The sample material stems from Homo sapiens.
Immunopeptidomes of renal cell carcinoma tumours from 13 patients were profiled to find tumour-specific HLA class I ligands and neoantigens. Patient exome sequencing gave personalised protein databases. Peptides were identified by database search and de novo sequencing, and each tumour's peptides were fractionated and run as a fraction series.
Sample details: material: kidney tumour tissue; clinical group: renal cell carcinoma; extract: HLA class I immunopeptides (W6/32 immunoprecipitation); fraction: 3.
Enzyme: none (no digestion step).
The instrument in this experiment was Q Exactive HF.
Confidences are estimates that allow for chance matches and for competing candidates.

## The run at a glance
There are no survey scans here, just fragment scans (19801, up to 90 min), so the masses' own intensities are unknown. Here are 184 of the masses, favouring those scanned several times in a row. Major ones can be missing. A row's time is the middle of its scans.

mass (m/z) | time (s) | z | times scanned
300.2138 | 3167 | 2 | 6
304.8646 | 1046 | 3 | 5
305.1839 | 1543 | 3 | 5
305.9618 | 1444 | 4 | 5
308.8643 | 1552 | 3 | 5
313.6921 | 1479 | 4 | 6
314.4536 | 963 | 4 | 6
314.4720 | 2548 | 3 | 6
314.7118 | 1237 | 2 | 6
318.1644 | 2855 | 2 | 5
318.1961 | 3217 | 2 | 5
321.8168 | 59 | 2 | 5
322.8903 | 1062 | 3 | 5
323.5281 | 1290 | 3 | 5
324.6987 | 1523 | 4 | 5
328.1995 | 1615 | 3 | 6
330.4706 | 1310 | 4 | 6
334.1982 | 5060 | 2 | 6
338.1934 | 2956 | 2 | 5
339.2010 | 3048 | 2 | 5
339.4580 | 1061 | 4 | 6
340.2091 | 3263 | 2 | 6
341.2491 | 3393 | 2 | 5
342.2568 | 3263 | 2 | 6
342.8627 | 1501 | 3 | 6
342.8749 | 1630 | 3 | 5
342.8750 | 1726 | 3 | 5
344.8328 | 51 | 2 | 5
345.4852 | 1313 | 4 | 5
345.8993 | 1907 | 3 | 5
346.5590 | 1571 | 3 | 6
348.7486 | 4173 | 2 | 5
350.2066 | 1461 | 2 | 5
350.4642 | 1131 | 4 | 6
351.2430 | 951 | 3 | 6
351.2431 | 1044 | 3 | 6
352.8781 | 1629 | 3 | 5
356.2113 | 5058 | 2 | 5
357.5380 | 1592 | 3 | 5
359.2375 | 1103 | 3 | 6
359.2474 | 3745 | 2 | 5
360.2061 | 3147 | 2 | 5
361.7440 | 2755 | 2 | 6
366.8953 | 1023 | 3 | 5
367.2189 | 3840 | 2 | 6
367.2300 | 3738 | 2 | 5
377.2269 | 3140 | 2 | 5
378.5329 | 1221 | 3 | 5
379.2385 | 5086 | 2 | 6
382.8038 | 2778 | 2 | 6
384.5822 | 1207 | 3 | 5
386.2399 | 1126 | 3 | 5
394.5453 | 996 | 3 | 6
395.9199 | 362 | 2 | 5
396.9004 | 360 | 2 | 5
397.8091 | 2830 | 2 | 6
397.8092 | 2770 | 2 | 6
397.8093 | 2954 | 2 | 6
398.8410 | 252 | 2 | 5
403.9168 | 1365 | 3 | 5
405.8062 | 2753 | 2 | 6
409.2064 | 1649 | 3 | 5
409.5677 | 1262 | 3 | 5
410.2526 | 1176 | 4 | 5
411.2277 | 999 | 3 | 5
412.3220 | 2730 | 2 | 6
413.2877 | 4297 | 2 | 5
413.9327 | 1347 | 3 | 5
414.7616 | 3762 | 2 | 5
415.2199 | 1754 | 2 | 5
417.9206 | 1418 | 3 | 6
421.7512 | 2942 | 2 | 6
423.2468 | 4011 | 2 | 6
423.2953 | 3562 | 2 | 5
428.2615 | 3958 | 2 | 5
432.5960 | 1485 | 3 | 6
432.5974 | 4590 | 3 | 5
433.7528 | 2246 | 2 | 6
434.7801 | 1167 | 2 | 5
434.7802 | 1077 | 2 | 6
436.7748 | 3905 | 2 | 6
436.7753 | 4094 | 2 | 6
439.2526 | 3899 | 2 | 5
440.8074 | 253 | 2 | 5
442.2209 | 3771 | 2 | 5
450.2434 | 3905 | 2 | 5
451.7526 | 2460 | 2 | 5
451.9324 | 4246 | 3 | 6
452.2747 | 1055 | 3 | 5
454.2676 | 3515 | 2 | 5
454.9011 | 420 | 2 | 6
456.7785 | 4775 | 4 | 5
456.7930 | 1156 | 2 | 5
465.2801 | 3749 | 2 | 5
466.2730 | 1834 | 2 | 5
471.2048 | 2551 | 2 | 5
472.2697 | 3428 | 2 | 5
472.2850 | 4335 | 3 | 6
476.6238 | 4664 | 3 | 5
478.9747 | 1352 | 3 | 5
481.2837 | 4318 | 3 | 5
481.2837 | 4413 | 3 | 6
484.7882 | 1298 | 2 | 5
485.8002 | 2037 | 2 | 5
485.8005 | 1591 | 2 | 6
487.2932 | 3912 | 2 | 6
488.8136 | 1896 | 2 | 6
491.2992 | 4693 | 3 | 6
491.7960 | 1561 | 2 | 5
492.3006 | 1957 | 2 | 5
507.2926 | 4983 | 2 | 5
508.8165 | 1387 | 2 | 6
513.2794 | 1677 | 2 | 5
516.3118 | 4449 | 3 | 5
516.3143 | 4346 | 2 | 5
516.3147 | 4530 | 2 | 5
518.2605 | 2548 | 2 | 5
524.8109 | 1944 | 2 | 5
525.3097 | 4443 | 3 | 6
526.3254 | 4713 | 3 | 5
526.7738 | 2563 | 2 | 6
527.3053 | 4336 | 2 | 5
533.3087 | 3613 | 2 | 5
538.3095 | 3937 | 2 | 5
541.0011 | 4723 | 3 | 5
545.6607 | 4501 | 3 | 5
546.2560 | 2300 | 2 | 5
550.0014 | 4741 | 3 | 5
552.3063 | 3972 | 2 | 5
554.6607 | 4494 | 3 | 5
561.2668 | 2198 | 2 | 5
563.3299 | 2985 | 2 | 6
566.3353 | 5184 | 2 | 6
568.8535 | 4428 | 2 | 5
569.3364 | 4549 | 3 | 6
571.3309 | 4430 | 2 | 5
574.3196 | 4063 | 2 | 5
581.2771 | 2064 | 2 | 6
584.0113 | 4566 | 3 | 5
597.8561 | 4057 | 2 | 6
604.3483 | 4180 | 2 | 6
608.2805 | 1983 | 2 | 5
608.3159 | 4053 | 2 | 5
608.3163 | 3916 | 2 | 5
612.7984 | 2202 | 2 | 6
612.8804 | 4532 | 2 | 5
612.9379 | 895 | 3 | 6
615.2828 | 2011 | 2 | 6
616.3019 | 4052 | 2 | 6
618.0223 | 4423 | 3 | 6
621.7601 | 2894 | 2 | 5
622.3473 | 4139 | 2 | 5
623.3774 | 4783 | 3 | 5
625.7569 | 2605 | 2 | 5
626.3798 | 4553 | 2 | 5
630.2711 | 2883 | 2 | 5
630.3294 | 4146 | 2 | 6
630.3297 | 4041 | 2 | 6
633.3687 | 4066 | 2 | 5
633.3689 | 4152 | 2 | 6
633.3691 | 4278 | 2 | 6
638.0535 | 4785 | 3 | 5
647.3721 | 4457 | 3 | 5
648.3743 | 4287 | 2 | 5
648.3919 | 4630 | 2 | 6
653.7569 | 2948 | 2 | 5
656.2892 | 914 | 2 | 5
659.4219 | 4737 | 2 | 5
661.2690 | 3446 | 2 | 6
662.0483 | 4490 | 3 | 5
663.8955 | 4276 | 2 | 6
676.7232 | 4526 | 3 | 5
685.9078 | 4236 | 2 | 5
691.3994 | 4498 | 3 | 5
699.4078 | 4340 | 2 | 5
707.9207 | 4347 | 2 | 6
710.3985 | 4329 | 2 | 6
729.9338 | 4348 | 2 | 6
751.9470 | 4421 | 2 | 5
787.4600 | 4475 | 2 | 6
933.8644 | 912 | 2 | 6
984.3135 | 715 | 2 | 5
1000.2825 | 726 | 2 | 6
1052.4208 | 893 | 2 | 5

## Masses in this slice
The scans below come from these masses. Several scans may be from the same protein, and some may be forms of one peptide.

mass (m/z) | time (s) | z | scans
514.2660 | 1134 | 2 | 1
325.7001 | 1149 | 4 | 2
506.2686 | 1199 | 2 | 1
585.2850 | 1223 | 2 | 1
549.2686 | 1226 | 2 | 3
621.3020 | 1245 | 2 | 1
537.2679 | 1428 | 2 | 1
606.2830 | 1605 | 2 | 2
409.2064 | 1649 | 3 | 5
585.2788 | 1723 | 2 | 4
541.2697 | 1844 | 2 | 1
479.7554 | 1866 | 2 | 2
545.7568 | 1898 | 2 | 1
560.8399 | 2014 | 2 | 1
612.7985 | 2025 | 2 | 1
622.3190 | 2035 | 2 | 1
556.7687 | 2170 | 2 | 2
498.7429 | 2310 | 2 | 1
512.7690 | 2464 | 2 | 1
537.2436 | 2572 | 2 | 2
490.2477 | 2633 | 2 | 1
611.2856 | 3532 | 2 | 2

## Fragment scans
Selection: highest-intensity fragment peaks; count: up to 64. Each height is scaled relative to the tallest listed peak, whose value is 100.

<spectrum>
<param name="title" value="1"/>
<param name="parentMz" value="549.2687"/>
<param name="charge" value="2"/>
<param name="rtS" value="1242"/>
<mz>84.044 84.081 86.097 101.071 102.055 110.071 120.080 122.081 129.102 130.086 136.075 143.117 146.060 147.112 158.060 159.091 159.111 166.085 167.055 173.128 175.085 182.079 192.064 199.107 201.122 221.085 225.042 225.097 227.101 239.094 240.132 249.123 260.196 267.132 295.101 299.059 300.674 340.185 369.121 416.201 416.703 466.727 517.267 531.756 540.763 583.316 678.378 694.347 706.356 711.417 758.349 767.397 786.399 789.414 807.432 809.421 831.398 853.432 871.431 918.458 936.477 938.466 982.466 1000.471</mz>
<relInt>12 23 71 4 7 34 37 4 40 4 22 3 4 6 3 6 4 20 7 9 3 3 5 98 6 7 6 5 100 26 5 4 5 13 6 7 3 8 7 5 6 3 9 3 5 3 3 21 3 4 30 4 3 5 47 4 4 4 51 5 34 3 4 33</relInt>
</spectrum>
Possible sequences:
- PEISRTM(+15.99)TF (prob. 0.99)
Source protein: Alpha-1,3-mannosyl-glycoprotein 2-beta-N-acetylglucosaminyltransferase (MGAT1, P26572)
Fragment assignments: 227.101: b2, 199.107: a2, 86.097: imm. L/I, 871.431: y7, 807.432: y7-64, 120.080: imm. F, 936.477: y8-64, 1000.471: y8, 758.349: y6, 694.347: y6-64, 166.085: y1, 267.132: y2, 84.044: imm. E-18, 517.267: precursor-64(2+), 173.128: IS-28 internal, 340.185: b3, 102.055: imm. E, 201.122: IS internal, 416.201: b7(2+), 982.466: y8-18, 831.398: b7, 767.397: b7-64, 249.123: y2-18, 583.316: b5, 466.727: b8(2+)

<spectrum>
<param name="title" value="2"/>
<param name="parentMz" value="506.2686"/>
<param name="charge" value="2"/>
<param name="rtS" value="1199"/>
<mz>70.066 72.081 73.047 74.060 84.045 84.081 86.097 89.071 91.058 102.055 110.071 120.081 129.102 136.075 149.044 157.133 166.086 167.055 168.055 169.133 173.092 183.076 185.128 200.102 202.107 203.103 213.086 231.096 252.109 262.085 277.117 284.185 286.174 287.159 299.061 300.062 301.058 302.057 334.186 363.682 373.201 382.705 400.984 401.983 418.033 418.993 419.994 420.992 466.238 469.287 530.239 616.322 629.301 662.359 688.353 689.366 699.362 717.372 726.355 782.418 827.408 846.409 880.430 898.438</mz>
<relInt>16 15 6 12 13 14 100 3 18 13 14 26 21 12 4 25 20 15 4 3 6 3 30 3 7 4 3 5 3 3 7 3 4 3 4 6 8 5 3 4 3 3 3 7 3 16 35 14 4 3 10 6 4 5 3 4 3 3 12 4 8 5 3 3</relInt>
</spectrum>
Possible sequences:
- IATPVHNM(+15.99)L (prob. 0.99)
Source protein: Rho guanine nucleotide exchange factor 10 (ARHGEF10, O15013)
Fragment assignments: 86.097: imm. L/I, 185.128: b2, 157.133: a2, 70.066: imm. P, 72.081: imm. V, 110.071: imm. H, 726.355: y6, 74.060: imm. T, 530.239: y4, 827.408: y7, 662.359: y6-64, 363.682: y6(2+), 466.238: y4-64, 286.174: b3, 629.301: y5, 898.438: y8, 334.186: PVH internal, 880.430: b8

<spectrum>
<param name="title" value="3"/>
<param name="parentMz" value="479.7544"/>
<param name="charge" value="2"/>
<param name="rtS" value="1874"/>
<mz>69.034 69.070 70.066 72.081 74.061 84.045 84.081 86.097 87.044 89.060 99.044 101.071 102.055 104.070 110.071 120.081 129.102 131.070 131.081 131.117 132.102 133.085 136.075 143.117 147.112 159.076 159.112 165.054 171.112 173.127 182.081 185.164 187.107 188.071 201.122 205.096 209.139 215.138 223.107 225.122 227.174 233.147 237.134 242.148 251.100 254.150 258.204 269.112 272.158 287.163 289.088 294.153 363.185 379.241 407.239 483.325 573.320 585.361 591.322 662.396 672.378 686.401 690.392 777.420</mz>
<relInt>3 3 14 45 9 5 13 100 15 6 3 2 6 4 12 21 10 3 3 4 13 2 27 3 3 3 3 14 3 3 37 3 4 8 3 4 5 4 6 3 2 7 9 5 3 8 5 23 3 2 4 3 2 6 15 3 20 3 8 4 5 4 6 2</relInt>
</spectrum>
Possible sequences:
- HVGLPSVSY (prob. 0.99)
Source protein: Peroxisomal N(1)-acetyl-spermine/spermidine oxidase (PAOX, Q6QHF9)
Fragment assignments: 86.097: imm. L/I, 72.081: imm. V, 182.081: y1, 136.075: imm. Y, 269.112: y2, 407.239: b4, 70.066: imm. P, 110.071: imm. H, 237.134: b2, 591.322: b6, 690.392: b7, 379.241: a4, 209.139: a2, 672.378: b7-18, 187.107: SV internal, 662.396: a7, 143.117: GL-28 internal, 294.153: b3, 251.100: y2-18, 159.112: SV-28 internal, 171.112: GL internal, 287.163: b6-18(2+), 777.420: b8

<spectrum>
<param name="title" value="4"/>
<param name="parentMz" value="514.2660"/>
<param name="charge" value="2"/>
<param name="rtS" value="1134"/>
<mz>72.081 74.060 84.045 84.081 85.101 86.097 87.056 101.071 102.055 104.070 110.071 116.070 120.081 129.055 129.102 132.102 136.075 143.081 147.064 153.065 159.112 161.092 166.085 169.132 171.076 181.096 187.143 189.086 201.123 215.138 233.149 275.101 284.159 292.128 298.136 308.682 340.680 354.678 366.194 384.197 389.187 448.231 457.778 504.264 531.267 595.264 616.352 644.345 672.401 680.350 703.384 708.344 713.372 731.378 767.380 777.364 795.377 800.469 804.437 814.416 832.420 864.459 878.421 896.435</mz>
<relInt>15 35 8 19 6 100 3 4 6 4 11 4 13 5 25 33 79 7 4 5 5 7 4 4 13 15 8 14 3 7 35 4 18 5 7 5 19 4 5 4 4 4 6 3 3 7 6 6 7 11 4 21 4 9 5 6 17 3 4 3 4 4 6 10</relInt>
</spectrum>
Possible sequences:
- YQRM(+15.99)LSTL (prob. 0.99)
Source protein: THO complex subunit 7 (THOC7, Q6I9Y2)
Fragment assignments: 86.097: imm. L/I, 136.075: imm. Y, 74.060: imm. T, 233.149: y2, 132.102: y1, 708.344: b5, 795.377: b6, 189.086: ST internal, 171.076: ST-18 internal, 680.350: a5, 896.435: b7, 731.378: b6-64, 84.045: imm. Q-17, 672.401: y6-64, 595.264: b4, 215.138: y2-18, 298.136: b4(2+), 161.092: ST-28 internal, 644.345: b5-64, 777.364: b6-18, 878.421: b7-18, 292.128: b2, 767.380: a6, 389.187: b6-18(2+), 101.071: imm. Q, 275.101: b2-17, 864.459: y7, 448.231: b3, 354.678: b5(2+), 832.420: b7-64, 504.264: RM(+15.99)LS internal, 531.267: b4-64, 800.469: y7-64, 201.123: LS internal

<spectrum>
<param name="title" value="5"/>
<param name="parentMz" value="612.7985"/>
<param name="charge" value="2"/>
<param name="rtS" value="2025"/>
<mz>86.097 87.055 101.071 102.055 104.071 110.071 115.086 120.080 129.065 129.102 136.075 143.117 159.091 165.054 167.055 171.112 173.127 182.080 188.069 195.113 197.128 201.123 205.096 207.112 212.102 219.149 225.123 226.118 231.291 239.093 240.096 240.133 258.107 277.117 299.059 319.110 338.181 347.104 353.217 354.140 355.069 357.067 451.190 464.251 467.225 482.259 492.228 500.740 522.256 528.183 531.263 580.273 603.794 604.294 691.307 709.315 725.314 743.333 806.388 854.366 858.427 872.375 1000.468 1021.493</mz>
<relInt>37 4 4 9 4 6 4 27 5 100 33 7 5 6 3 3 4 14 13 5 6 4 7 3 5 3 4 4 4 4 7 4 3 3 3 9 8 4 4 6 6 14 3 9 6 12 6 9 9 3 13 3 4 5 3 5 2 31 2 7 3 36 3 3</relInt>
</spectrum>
Possible sequences:
- (-17.03)-QLKEEFERY (prob. 0.99)
Source protein: GRIP and coiled-coil domain-containing protein 1 (GCC1, Q96CN9)
Fragment assignments: 86.097: imm. L/I, 872.375: y6, 136.075: imm. Y, 743.333: y5, 120.080: imm. F, 182.080: y1, 482.259: b4, 464.251: b4-18, 500.740: y7(2+), 102.055: imm. E, 522.256: b8(2+), 338.181: y2, 854.366: y6-18, 197.128: a2, 467.225: y3, 492.228: y7-17(2+), 604.294: precursor-18(2+) M+1, 603.794: precursor-18(2+), 225.123: b2, 101.071: imm. Q, 353.217: b3, 277.117: EF internal, 1000.468: y7, 207.112: b2-18

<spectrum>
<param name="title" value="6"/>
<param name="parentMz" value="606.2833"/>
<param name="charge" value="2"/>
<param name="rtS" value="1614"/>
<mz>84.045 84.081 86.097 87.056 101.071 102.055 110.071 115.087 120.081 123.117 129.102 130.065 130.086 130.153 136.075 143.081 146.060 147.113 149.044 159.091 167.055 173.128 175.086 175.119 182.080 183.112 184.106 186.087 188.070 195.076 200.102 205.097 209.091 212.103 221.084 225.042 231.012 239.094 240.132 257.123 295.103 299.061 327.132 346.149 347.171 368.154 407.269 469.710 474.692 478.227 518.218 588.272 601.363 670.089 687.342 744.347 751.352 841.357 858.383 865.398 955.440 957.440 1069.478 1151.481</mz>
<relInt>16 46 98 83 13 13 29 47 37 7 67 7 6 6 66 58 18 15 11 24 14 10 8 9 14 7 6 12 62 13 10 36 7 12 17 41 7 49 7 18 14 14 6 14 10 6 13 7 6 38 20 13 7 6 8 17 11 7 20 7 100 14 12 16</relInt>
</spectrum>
Possible sequences:
- AANPNGRYYW (prob. 0.99)
Source protein: Fibrinogen beta chain (FGB, P02675)
Fragment assignments: 955.440: y7, 87.056: imm. N, 136.075: imm. Y, 143.081: b2, 115.087: a2, 478.227: y7(2+), 205.097: y1, 159.091: imm. W, 858.383: y6, 257.123: b3, 744.347: y5, 1069.478: y8, 751.352: PNGRYY internal, 469.710: y7-17(2+), 841.357: y6-17, 368.154: y2

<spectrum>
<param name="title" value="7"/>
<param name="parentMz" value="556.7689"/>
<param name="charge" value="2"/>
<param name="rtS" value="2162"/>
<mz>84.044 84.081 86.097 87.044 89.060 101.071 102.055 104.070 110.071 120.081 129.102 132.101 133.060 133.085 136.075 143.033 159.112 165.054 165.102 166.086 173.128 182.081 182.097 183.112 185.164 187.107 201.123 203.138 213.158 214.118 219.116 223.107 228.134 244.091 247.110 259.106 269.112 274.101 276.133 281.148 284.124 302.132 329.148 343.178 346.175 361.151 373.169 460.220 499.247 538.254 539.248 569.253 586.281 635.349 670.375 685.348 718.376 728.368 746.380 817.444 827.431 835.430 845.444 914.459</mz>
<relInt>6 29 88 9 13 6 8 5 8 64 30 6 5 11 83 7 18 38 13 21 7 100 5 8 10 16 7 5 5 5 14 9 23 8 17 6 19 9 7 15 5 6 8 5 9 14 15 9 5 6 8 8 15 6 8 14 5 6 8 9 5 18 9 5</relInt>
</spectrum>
Possible sequences:
- VSDAVNVM(+15.99)VY (prob. 0.99)
Source protein: Lysine-specific demethylase 3B (KDM3B, Q7LBC6)
Fragment assignments: 182.081: y1, 136.075: imm. Y, 159.112: a2, 187.107: b2, 281.148: y2, 586.281: b6, 373.169: b4, 685.348: b7, 361.151: NVM(+15.99) internal, 460.220: VNVM(+15.99) internal, 274.101: SDA internal, 346.175: VM(+15.99)V internal, 569.253: b6-17, 302.132: b3, 284.124: b3-18

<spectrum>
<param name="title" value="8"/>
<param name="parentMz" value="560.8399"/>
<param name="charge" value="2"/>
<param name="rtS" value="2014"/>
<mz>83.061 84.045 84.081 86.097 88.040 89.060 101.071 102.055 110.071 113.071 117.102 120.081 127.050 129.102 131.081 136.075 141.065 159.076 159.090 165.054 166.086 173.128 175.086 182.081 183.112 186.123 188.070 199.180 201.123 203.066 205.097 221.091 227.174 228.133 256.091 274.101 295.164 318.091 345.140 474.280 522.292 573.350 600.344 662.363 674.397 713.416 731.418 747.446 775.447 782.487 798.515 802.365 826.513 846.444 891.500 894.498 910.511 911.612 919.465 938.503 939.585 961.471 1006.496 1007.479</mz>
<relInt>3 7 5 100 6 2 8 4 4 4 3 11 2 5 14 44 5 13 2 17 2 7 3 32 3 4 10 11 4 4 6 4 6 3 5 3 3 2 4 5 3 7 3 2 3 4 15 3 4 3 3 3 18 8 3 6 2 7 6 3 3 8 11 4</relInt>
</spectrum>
Possible sequences:
- ILIRTTQIY (prob. 0.90)
Source protein: Translocation protein SEC63 homolog (SEC63, Q9UGP8)
Fragment assignments: 86.097: imm. L/I, 136.075: imm. Y, 182.081: y1, 826.513: b7, 199.180: a2, 101.071: imm. Q, 84.045: imm. Q-17, 911.612: a8, 894.498: y7, 227.174: b2, 295.164: y2, 798.515: a7, 939.585: b8

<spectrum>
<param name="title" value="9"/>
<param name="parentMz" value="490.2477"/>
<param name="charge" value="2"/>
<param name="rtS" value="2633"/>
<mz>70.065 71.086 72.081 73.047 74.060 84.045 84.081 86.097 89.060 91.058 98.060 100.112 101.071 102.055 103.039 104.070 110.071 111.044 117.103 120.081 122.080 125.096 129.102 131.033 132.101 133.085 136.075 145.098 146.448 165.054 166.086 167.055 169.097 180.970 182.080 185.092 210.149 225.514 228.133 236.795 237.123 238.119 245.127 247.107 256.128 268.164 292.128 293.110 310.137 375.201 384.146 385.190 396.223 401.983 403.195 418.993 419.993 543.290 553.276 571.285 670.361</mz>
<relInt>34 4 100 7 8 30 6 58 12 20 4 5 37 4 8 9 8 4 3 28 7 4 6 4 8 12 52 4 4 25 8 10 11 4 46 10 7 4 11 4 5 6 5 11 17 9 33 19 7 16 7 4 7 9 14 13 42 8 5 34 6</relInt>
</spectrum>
Possible sequences:
- PSAFPAVQY (prob. 0.99)
Source protein: G protein pathway suppressor 2 (GPS2, Q13227)
Fragment assignments: 72.081: imm. V, 136.075: imm. Y, 182.080: y1, 101.071: imm. Q, 70.065: imm. P, 571.285: b6, 292.128: y2-18, 84.045: imm. Q-17, 120.081: imm. F, 293.110: y2-17, 256.128: b3, 375.201: a4, 403.195: b4, 228.133: a3, 169.097: PA internal, 185.092: b2, 268.164: PAV internal, 543.290: a6, 396.223: PAVQ internal, 310.137: y2, 238.119: b3-18, 245.127: FP internal, 553.276: b6-18

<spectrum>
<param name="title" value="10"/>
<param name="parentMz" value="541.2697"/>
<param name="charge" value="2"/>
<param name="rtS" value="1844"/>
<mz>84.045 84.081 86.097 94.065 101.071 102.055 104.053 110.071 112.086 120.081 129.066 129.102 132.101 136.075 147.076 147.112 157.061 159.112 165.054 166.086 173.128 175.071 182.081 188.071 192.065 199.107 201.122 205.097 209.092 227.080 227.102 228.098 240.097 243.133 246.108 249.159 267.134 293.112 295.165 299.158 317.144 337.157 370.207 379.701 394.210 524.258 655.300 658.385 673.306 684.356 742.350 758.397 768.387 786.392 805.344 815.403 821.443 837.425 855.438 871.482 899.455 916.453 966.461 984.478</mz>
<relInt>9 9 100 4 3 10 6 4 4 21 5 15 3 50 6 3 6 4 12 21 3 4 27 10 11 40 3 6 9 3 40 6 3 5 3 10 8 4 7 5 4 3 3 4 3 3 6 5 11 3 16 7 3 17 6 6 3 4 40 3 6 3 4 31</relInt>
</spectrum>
Relative to scan 1, this peptide measures about 16.00 Da lighter. The peaks in common include that scan's b2, y1 and y2. Shifted by that mass: scan 1's b7 to 815.403, y6 to 742.350, y7 to 855.438, y8 to 984.478.
Possible sequences:
- PEISRTMTF (prob. 0.99)
Source protein: Alpha-1,3-mannosyl-glycoprotein 2-beta-N-acetylglucosaminyltransferase (MGAT1, P26572)
Fragment assignments: 86.097: imm. L/I, 227.102: b2, 199.107: a2, 855.438: y7, 984.478: y8, 166.086: y1, 120.081: imm. F, 742.350: y6, 102.055: imm. E, 84.045: imm. E-18, 209.092: b2-18, 267.134: y2, 104.053: imm. M, 815.403: b7, 243.133: EI internal, 966.461: y8-18, 112.086: imm. R-17, 837.425: y7-18, 916.453: b8, 684.356: b6, 201.122: IS internal, 173.128: IS-28 internal

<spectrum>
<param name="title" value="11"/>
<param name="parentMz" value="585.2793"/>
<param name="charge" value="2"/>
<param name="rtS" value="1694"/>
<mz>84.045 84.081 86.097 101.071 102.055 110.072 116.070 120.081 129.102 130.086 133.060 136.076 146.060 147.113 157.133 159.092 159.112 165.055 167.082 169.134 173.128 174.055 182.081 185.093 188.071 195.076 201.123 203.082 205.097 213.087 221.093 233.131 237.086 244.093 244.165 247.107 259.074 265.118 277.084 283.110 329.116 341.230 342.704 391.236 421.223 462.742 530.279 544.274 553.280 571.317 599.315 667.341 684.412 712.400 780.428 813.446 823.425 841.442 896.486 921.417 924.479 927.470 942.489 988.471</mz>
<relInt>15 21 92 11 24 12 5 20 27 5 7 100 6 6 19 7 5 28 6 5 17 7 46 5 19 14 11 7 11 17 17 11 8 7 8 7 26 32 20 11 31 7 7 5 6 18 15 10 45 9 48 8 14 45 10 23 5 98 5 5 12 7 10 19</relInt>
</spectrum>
Possible sequences:
- ALREELEM(+15.99)Y (prob. 0.99)
Source protein: cAMP-responsive element-binding protein-like 2 (CREBL2, O60519)
Fragment assignments: 136.076: imm. Y, 841.442: b7, 86.097: imm. L/I, 599.315: b5, 182.081: y1, 712.400: b6, 553.280: precursor-64(2+), 265.118: y2-64, 329.116: y2, 259.074: EM(+15.99)-18 internal, 102.055: imm. E, 813.446: a7, 277.084: EM(+15.99) internal, 988.471: b8, 157.133: a2, 84.045: imm. E-18, 684.412: a6, 924.479: b8-64, 571.317: a5, 341.230: b3, 421.223: b7(2+), 823.425: b7-18

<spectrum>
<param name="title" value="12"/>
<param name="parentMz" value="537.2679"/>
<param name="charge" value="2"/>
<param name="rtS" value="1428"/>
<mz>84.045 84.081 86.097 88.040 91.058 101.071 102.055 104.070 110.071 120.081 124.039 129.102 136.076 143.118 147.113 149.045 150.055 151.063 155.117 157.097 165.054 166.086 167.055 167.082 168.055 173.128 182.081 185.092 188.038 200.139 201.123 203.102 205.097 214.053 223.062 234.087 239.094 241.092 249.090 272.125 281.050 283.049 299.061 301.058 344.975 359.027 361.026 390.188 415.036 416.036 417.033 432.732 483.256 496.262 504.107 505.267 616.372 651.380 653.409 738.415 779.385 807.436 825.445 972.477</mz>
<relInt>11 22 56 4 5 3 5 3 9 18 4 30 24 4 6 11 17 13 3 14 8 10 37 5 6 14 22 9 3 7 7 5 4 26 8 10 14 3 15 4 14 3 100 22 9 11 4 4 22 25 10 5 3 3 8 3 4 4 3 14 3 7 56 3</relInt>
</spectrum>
Possible sequences:
- TM(+15.99)SSLRSLY (prob. 0.99)
Source protein: F-box/LRR-repeat protein 16 (FBXL16, Q8N461)
Fragment assignments: 86.097: imm. L/I, 825.445: y7, 136.076: imm. Y, 182.081: y1, 249.090: b2, 738.415: y6, 185.092: b2-64, 807.436: y7-18, 272.125: b3-64, 651.380: y5, 390.188: b7(2+), 505.267: precursor-64(2+), 972.477: y8

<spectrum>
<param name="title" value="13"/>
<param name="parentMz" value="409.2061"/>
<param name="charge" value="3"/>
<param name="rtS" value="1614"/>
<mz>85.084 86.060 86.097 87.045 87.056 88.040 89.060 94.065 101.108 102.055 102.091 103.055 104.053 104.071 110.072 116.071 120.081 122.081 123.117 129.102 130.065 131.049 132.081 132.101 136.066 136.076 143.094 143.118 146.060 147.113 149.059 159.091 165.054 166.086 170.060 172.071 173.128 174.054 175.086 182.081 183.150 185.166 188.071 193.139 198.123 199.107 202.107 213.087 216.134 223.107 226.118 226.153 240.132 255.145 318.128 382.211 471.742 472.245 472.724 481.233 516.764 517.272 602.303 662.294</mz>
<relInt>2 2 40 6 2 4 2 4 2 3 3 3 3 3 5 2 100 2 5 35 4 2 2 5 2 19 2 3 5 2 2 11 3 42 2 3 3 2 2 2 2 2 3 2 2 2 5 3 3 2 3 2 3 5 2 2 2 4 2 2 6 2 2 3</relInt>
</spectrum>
Possible sequences:
- KSMWEKGNVF (prob. 0.90)
Source protein: Caldesmon (CALD1, Q05682)
Fragment assignments: 120.081: imm. F, 166.086: y1, 159.091: imm. W, 472.245: b8-18(2+), 102.055: imm. E, 662.294: b5, 172.071: GN internal, 104.053: imm. M, 216.134: b2, 481.233: b8(2+), 87.056: imm. N, 198.123: b2-18, 199.107: b2-17, 472.724: b8-17(2+), 318.128: MW internal, 101.108: a1

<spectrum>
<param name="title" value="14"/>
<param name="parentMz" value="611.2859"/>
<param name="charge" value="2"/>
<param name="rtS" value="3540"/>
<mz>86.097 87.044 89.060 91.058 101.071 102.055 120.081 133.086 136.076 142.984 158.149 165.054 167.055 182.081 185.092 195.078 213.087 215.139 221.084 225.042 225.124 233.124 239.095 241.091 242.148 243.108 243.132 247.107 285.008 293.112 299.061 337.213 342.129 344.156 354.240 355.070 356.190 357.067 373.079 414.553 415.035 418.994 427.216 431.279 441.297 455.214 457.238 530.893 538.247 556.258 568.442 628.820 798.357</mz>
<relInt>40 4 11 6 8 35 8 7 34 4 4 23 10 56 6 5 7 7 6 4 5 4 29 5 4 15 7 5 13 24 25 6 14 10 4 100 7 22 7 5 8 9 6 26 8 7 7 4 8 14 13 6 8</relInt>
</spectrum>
Possible sequences:
- (-17.03)-QTELTNQLEY (prob. 0.99)
Source protein: Serine/threonine-protein kinase TAO1 (TAOK1, Q7L7X3)
Fragment assignments: 182.081: y1, 86.097: imm. L/I, 102.055: imm. E, 136.076: imm. Y, 293.112: y2-18, 556.258: b5, 342.129: b3, 344.156: TNQ internal, 798.357: b7, 538.247: b5-18, 101.071: imm. Q, 455.214: b4, 457.238: LTNQ internal, 356.190: NQL internal, 213.087: b2, 185.092: a2, 427.216: a4, 195.078: b2-18

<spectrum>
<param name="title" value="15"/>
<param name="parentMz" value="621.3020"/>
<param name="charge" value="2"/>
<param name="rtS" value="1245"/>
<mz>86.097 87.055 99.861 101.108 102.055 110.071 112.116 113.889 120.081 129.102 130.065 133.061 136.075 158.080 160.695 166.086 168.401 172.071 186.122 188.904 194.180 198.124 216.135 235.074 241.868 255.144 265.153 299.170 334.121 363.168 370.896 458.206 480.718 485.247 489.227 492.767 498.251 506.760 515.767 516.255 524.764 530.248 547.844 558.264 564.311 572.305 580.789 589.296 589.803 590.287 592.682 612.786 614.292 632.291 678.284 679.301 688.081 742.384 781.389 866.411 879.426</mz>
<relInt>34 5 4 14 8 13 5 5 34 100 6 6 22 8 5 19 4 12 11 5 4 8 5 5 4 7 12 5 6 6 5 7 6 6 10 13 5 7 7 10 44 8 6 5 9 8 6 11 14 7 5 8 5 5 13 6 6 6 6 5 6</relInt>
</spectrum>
Compared with scan 13, the neutral mass is about 15.99 Da heavier. The peaks in common include that scan's b2 and y1. Shifted by that mass, divided by the ion's charge: that scan's b5 to 678.284, b8(2+) to 489.227.
Possible sequences:
- KSM(+15.99)WEKGNVF (prob. 0.99)
Source protein: Caldesmon (CALD1, Q05682)
Fragment assignments: 120.081: imm. F, 166.086: y1, 101.108: a1, 589.803: precursor-64(2+) M+1, 678.284: b5, 265.153: y2, 589.296: precursor-64(2+), 489.227: b8(2+), 564.311: y5, 612.786: precursor-17(2+), 102.055: imm. E, 530.248: b9-17(2+), 198.124: b2-18, 485.247: b4-64, 879.426: y7, 363.168: b3, 742.384: b6-64, 480.718: b8-17(2+), 87.055: imm. N, 614.292: b5-64, 299.170: b3-64, 216.135: b2

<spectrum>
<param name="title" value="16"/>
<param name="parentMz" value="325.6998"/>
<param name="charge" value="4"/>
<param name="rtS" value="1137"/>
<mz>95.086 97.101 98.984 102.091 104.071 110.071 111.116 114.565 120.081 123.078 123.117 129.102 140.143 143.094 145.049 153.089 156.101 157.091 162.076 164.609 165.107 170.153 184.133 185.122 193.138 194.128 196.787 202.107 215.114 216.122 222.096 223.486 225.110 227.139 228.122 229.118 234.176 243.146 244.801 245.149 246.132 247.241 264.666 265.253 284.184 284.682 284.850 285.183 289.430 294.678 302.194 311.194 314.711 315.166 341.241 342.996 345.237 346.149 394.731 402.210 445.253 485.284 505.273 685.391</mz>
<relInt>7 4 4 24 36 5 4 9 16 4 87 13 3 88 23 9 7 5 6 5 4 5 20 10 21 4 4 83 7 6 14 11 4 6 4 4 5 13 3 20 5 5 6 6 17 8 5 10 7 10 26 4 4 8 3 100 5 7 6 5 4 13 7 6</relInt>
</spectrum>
Possible sequences: unknown

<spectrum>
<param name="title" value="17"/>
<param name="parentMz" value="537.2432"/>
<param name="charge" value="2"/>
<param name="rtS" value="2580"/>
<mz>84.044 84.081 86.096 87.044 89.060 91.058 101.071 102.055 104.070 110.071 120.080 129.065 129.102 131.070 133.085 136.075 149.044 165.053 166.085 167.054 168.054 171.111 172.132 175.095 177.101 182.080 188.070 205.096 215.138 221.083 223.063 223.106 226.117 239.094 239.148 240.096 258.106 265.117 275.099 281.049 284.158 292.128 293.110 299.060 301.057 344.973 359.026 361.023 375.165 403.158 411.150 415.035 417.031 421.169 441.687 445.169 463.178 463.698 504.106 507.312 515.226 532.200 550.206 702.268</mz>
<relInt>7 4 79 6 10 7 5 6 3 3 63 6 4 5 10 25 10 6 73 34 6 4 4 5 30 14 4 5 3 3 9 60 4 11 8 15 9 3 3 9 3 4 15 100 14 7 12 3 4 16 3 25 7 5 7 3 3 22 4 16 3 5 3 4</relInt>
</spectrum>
Possible sequences:
- EQYESTIGF (prob. 0.99)
Source protein: Protein 4.1 (EPB41, P11171)
Fragment assignments: 86.096: imm. L/I, 166.085: y1, 120.080: imm. F, 223.106: y2, 136.075: imm. Y, 403.158: b3-18, 240.096: b2-18, 293.110: YE internal, 258.106: b2, 84.044: imm. E-18, 102.055: a1, 421.169: b3, 532.200: b4-18, 101.071: imm. Q, 205.096: y2-18, 171.111: IG internal, 292.128: QY internal, 215.138: TI internal, 550.206: b4, 265.117: YE-28 internal, 275.099: YE-18 internal

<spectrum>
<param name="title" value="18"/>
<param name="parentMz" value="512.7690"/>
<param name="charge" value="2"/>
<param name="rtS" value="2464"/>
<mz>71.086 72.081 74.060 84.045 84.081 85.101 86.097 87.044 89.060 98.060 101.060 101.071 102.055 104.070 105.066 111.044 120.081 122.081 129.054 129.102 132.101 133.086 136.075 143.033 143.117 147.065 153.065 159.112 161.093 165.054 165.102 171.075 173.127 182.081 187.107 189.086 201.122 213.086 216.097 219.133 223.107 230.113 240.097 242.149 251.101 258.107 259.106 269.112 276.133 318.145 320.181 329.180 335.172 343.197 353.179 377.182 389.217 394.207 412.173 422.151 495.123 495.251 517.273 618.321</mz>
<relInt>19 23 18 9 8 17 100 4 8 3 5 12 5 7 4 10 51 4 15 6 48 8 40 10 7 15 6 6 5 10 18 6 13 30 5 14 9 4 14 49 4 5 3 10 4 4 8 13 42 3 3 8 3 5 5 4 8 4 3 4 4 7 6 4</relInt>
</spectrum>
Possible sequences:
- FQIQTSTSL (prob. 0.99)
Source protein: Intermembrane lipid transfer protein VPS13A (VPS13A, Q96RL7)
Fragment assignments: 86.097: imm. L/I, 120.081: imm. F, 219.133: y2, 132.101: y1, 276.133: b2, 74.060: imm. T, 189.086: TS internal, 101.071: imm. Q, 242.149: QI internal, 201.122: y2-18, 84.045: imm. Q-17, 389.217: b3, 259.106: b2-17, 171.075: TS-18 internal, 517.273: b4, 343.197: IQT internal, 161.093: TS-28 internal, 230.113: QT internal, 618.321: b5, 320.181: y3

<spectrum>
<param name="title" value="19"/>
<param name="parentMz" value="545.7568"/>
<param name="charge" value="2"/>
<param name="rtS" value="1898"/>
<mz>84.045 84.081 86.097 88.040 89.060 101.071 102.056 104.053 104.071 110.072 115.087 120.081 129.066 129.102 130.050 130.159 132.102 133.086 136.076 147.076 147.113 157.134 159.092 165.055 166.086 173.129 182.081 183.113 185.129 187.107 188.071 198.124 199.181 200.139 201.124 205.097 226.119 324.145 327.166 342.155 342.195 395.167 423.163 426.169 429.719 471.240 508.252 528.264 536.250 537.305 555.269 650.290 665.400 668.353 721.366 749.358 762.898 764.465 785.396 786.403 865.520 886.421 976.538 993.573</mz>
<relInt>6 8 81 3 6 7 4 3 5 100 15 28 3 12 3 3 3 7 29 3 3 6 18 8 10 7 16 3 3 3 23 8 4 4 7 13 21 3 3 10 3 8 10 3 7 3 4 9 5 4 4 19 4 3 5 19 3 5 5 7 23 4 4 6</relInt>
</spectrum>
Possible sequences:
- (-17.03)-QSSHLNVHW (prob. 0.99)
Source protein: Zinc finger protein 671 (ZNF671, Q8TAW3)
Fragment assignments: 110.072: imm. H, 86.097: imm. L/I, 650.290: b6, 749.358: b7, 159.092: imm. W, 205.097: y1, 342.155: y2, 423.163: b4, 395.167: a4, 101.071: imm. Q, 84.045: a1, 721.366: a7, 536.250: b5, 886.421: b8, 508.252: a5, 555.269: y4, 668.353: y5, 324.145: y2-18

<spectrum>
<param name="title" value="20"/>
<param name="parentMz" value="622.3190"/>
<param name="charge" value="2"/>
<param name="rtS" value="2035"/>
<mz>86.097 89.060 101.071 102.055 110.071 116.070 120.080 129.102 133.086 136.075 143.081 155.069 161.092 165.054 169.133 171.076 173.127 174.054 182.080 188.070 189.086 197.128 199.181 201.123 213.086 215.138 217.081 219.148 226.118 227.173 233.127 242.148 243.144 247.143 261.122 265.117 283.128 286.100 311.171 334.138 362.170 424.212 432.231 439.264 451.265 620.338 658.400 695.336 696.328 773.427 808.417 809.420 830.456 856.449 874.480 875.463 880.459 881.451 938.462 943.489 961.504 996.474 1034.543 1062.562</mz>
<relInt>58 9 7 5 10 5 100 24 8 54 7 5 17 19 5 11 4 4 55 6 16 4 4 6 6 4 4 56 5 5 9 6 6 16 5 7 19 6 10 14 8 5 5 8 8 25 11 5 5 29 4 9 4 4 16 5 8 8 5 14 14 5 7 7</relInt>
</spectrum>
Possible sequences:
- FQRLLDTSTY (prob. 0.95)
Source protein: Phosphomevalonate kinase (PMVK, Q15126)
Fragment assignments: 120.080: imm. F, 86.097: imm. L/I, 182.080: y1, 136.075: imm. Y, 773.427: b6, 283.128: y2, 161.092: TS-28 internal, 189.086: TS internal, 874.480: b7, 961.504: b8, 943.489: b8-18, 658.400: b5, 171.076: TS-18 internal, 1062.562: b9, 265.117: y2-18, 101.071: imm. Q, 227.173: LL internal, 432.231: b3, 217.081: DT internal, 199.181: LL-28 internal

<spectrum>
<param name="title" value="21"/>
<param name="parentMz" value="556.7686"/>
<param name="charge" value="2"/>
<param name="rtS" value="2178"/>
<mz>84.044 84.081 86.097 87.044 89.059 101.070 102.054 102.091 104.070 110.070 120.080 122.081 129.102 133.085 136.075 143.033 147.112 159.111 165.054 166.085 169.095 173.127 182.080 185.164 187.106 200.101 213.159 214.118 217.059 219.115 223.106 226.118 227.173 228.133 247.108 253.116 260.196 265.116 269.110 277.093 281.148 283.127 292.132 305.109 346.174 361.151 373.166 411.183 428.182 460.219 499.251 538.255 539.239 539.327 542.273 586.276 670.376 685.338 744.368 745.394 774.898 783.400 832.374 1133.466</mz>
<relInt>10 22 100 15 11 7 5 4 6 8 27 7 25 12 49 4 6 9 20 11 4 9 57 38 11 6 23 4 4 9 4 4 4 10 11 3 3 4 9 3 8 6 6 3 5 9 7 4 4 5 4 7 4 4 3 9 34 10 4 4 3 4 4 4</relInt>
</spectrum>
The same precursor as scan 7 and at about the same time. Shared peaks include scan 7's b2, b4, b6, b7, y1 and y2.
Possible sequences:
- VSDAVNVM(+15.99)VY (prob. 0.99)
Source protein: Lysine-specific demethylase 3B (KDM3B, Q7LBC6)
Fragment assignments: 182.080: y1, 136.075: imm. Y, 187.106: b2, 685.338: b7, 586.276: b6, 159.111: a2, 361.151: NVM(+15.99) internal, 281.148: y2, 373.166: b4, 346.174: VM(+15.99)V internal, 460.219: VNVM(+15.99) internal, 428.182: y3, 169.095: b2-18, 832.374: b8

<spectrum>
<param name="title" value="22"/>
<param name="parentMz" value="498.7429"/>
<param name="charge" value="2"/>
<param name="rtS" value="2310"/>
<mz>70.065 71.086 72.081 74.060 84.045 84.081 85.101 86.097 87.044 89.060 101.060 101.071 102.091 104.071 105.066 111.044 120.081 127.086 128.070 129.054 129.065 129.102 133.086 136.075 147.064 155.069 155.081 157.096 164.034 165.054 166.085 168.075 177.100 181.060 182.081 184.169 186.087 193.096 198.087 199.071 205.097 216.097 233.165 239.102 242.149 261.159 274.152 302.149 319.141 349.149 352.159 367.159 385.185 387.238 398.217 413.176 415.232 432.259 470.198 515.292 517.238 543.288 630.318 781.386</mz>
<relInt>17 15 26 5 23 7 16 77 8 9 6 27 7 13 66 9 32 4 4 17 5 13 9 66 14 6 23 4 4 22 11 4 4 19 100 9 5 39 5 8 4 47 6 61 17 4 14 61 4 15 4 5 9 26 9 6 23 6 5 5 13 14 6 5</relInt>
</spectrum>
Possible sequences:
- SQPGFIQGY (prob. 0.99)
Source protein: Oncostatin-M-specific receptor subunit beta (OSMR, Q99650)
Fragment assignments: 182.081: y1, 86.097: imm. L/I, 136.075: imm. Y, 239.102: y2, 302.149: PGF internal, 216.097: b2, 120.081: imm. F, 101.071: imm. Q, 415.232: PGFI internal, 84.045: imm. Q-17, 70.065: imm. P, 349.149: y3-18, 543.288: PGFIQ internal, 517.238: b5, 199.071: b2-17, 630.318: b6, 781.386: y7, 367.159: y3, 198.087: b2-18, 352.159: b4-18

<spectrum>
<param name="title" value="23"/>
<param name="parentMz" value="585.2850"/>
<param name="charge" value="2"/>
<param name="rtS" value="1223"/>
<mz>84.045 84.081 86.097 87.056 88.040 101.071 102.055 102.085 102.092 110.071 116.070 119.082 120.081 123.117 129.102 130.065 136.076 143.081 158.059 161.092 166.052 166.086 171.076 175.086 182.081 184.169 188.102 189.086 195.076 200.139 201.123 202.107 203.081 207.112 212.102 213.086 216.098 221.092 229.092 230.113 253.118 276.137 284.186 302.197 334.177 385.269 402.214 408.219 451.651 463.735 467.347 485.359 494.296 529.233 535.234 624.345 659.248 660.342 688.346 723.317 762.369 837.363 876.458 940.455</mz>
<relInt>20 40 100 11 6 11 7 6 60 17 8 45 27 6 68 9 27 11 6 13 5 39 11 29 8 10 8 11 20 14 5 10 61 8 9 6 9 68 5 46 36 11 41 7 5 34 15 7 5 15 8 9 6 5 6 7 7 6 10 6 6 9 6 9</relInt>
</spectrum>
Possible sequences:
- TQNNAM(+15.99)KISF (prob. 0.99)
Source protein: U1 small nuclear ribonucleoprotein A (SNRPA, P09012)
Fragment assignments: 86.097: imm. L/I, 230.113: b2, 84.081: imm. K-17, 166.086: y1, 253.118: y2, 120.081: imm. F, 84.045: imm. Q-17, 101.071: imm. Q, 87.056: imm. N, 940.455: y8, 212.102: b2-18, 659.248: b6-17, 213.086: b2-17, 494.296: y4, 876.458: y8-64, 529.233: b5

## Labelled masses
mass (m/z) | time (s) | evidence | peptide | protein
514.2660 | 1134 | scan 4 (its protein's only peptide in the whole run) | YQRM(+15.99)LSTL | THOC7 (rests on one peptide)
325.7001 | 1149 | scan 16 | unassigned | -
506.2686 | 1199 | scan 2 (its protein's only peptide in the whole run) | IATPVHNM(+15.99)L | ARHGEF10 (rests on one peptide)
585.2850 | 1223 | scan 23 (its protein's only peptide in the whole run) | TQNNAM(+15.99)KISF | SNRPA (rests on one peptide)
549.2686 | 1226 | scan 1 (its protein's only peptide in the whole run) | PEISRTM(+15.99)TF | MGAT1 (rests on one peptide)
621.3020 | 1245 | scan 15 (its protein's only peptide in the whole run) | KSM(+15.99)WEKGNVF | CALD1 (rests on one peptide)
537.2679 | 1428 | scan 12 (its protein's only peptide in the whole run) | TM(+15.99)SSLRSLY | FBXL16 (rests on one peptide)
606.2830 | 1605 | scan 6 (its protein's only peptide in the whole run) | AANPNGRYYW | FGB (rests on one peptide)
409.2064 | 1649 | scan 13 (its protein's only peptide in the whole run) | KSMWEKGNVF | CALD1 (rests on one peptide)
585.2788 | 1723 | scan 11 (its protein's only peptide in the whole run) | ALREELEM(+15.99)Y | CREBL2 (rests on one peptide)
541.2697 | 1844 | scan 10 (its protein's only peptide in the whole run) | PEISRTMTF | MGAT1 (rests on one peptide)
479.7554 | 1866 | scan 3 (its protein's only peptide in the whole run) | HVGLPSVSY | PAOX (rests on one peptide)
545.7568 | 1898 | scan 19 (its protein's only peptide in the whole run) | (-17.03)-QSSHLNVHW | ZNF671 (rests on one peptide)
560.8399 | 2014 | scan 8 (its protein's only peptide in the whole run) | ILIRTTQIY | SEC63 (rests on one peptide)
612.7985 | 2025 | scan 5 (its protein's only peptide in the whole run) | (-17.03)-QLKEEFERY | GCC1 (rests on one peptide)
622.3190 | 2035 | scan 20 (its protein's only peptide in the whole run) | FQRLLDTSTY | PMVK (rests on one peptide)
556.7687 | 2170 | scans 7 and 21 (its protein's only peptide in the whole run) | VSDAVNVM(+15.99)VY | KDM3B (rests on one peptide)
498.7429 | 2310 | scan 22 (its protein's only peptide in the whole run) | SQPGFIQGY | OSMR (rests on one peptide)
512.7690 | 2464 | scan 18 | FQIQTSTSL | VPS13A
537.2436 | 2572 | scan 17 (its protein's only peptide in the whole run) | EQYESTIGF | EPB41 (rests on one peptide)
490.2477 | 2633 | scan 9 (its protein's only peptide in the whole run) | PSAFPAVQY | GPS2 (rests on one peptide)
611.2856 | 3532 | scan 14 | (-17.03)-QTELTNQLEY | TAOK1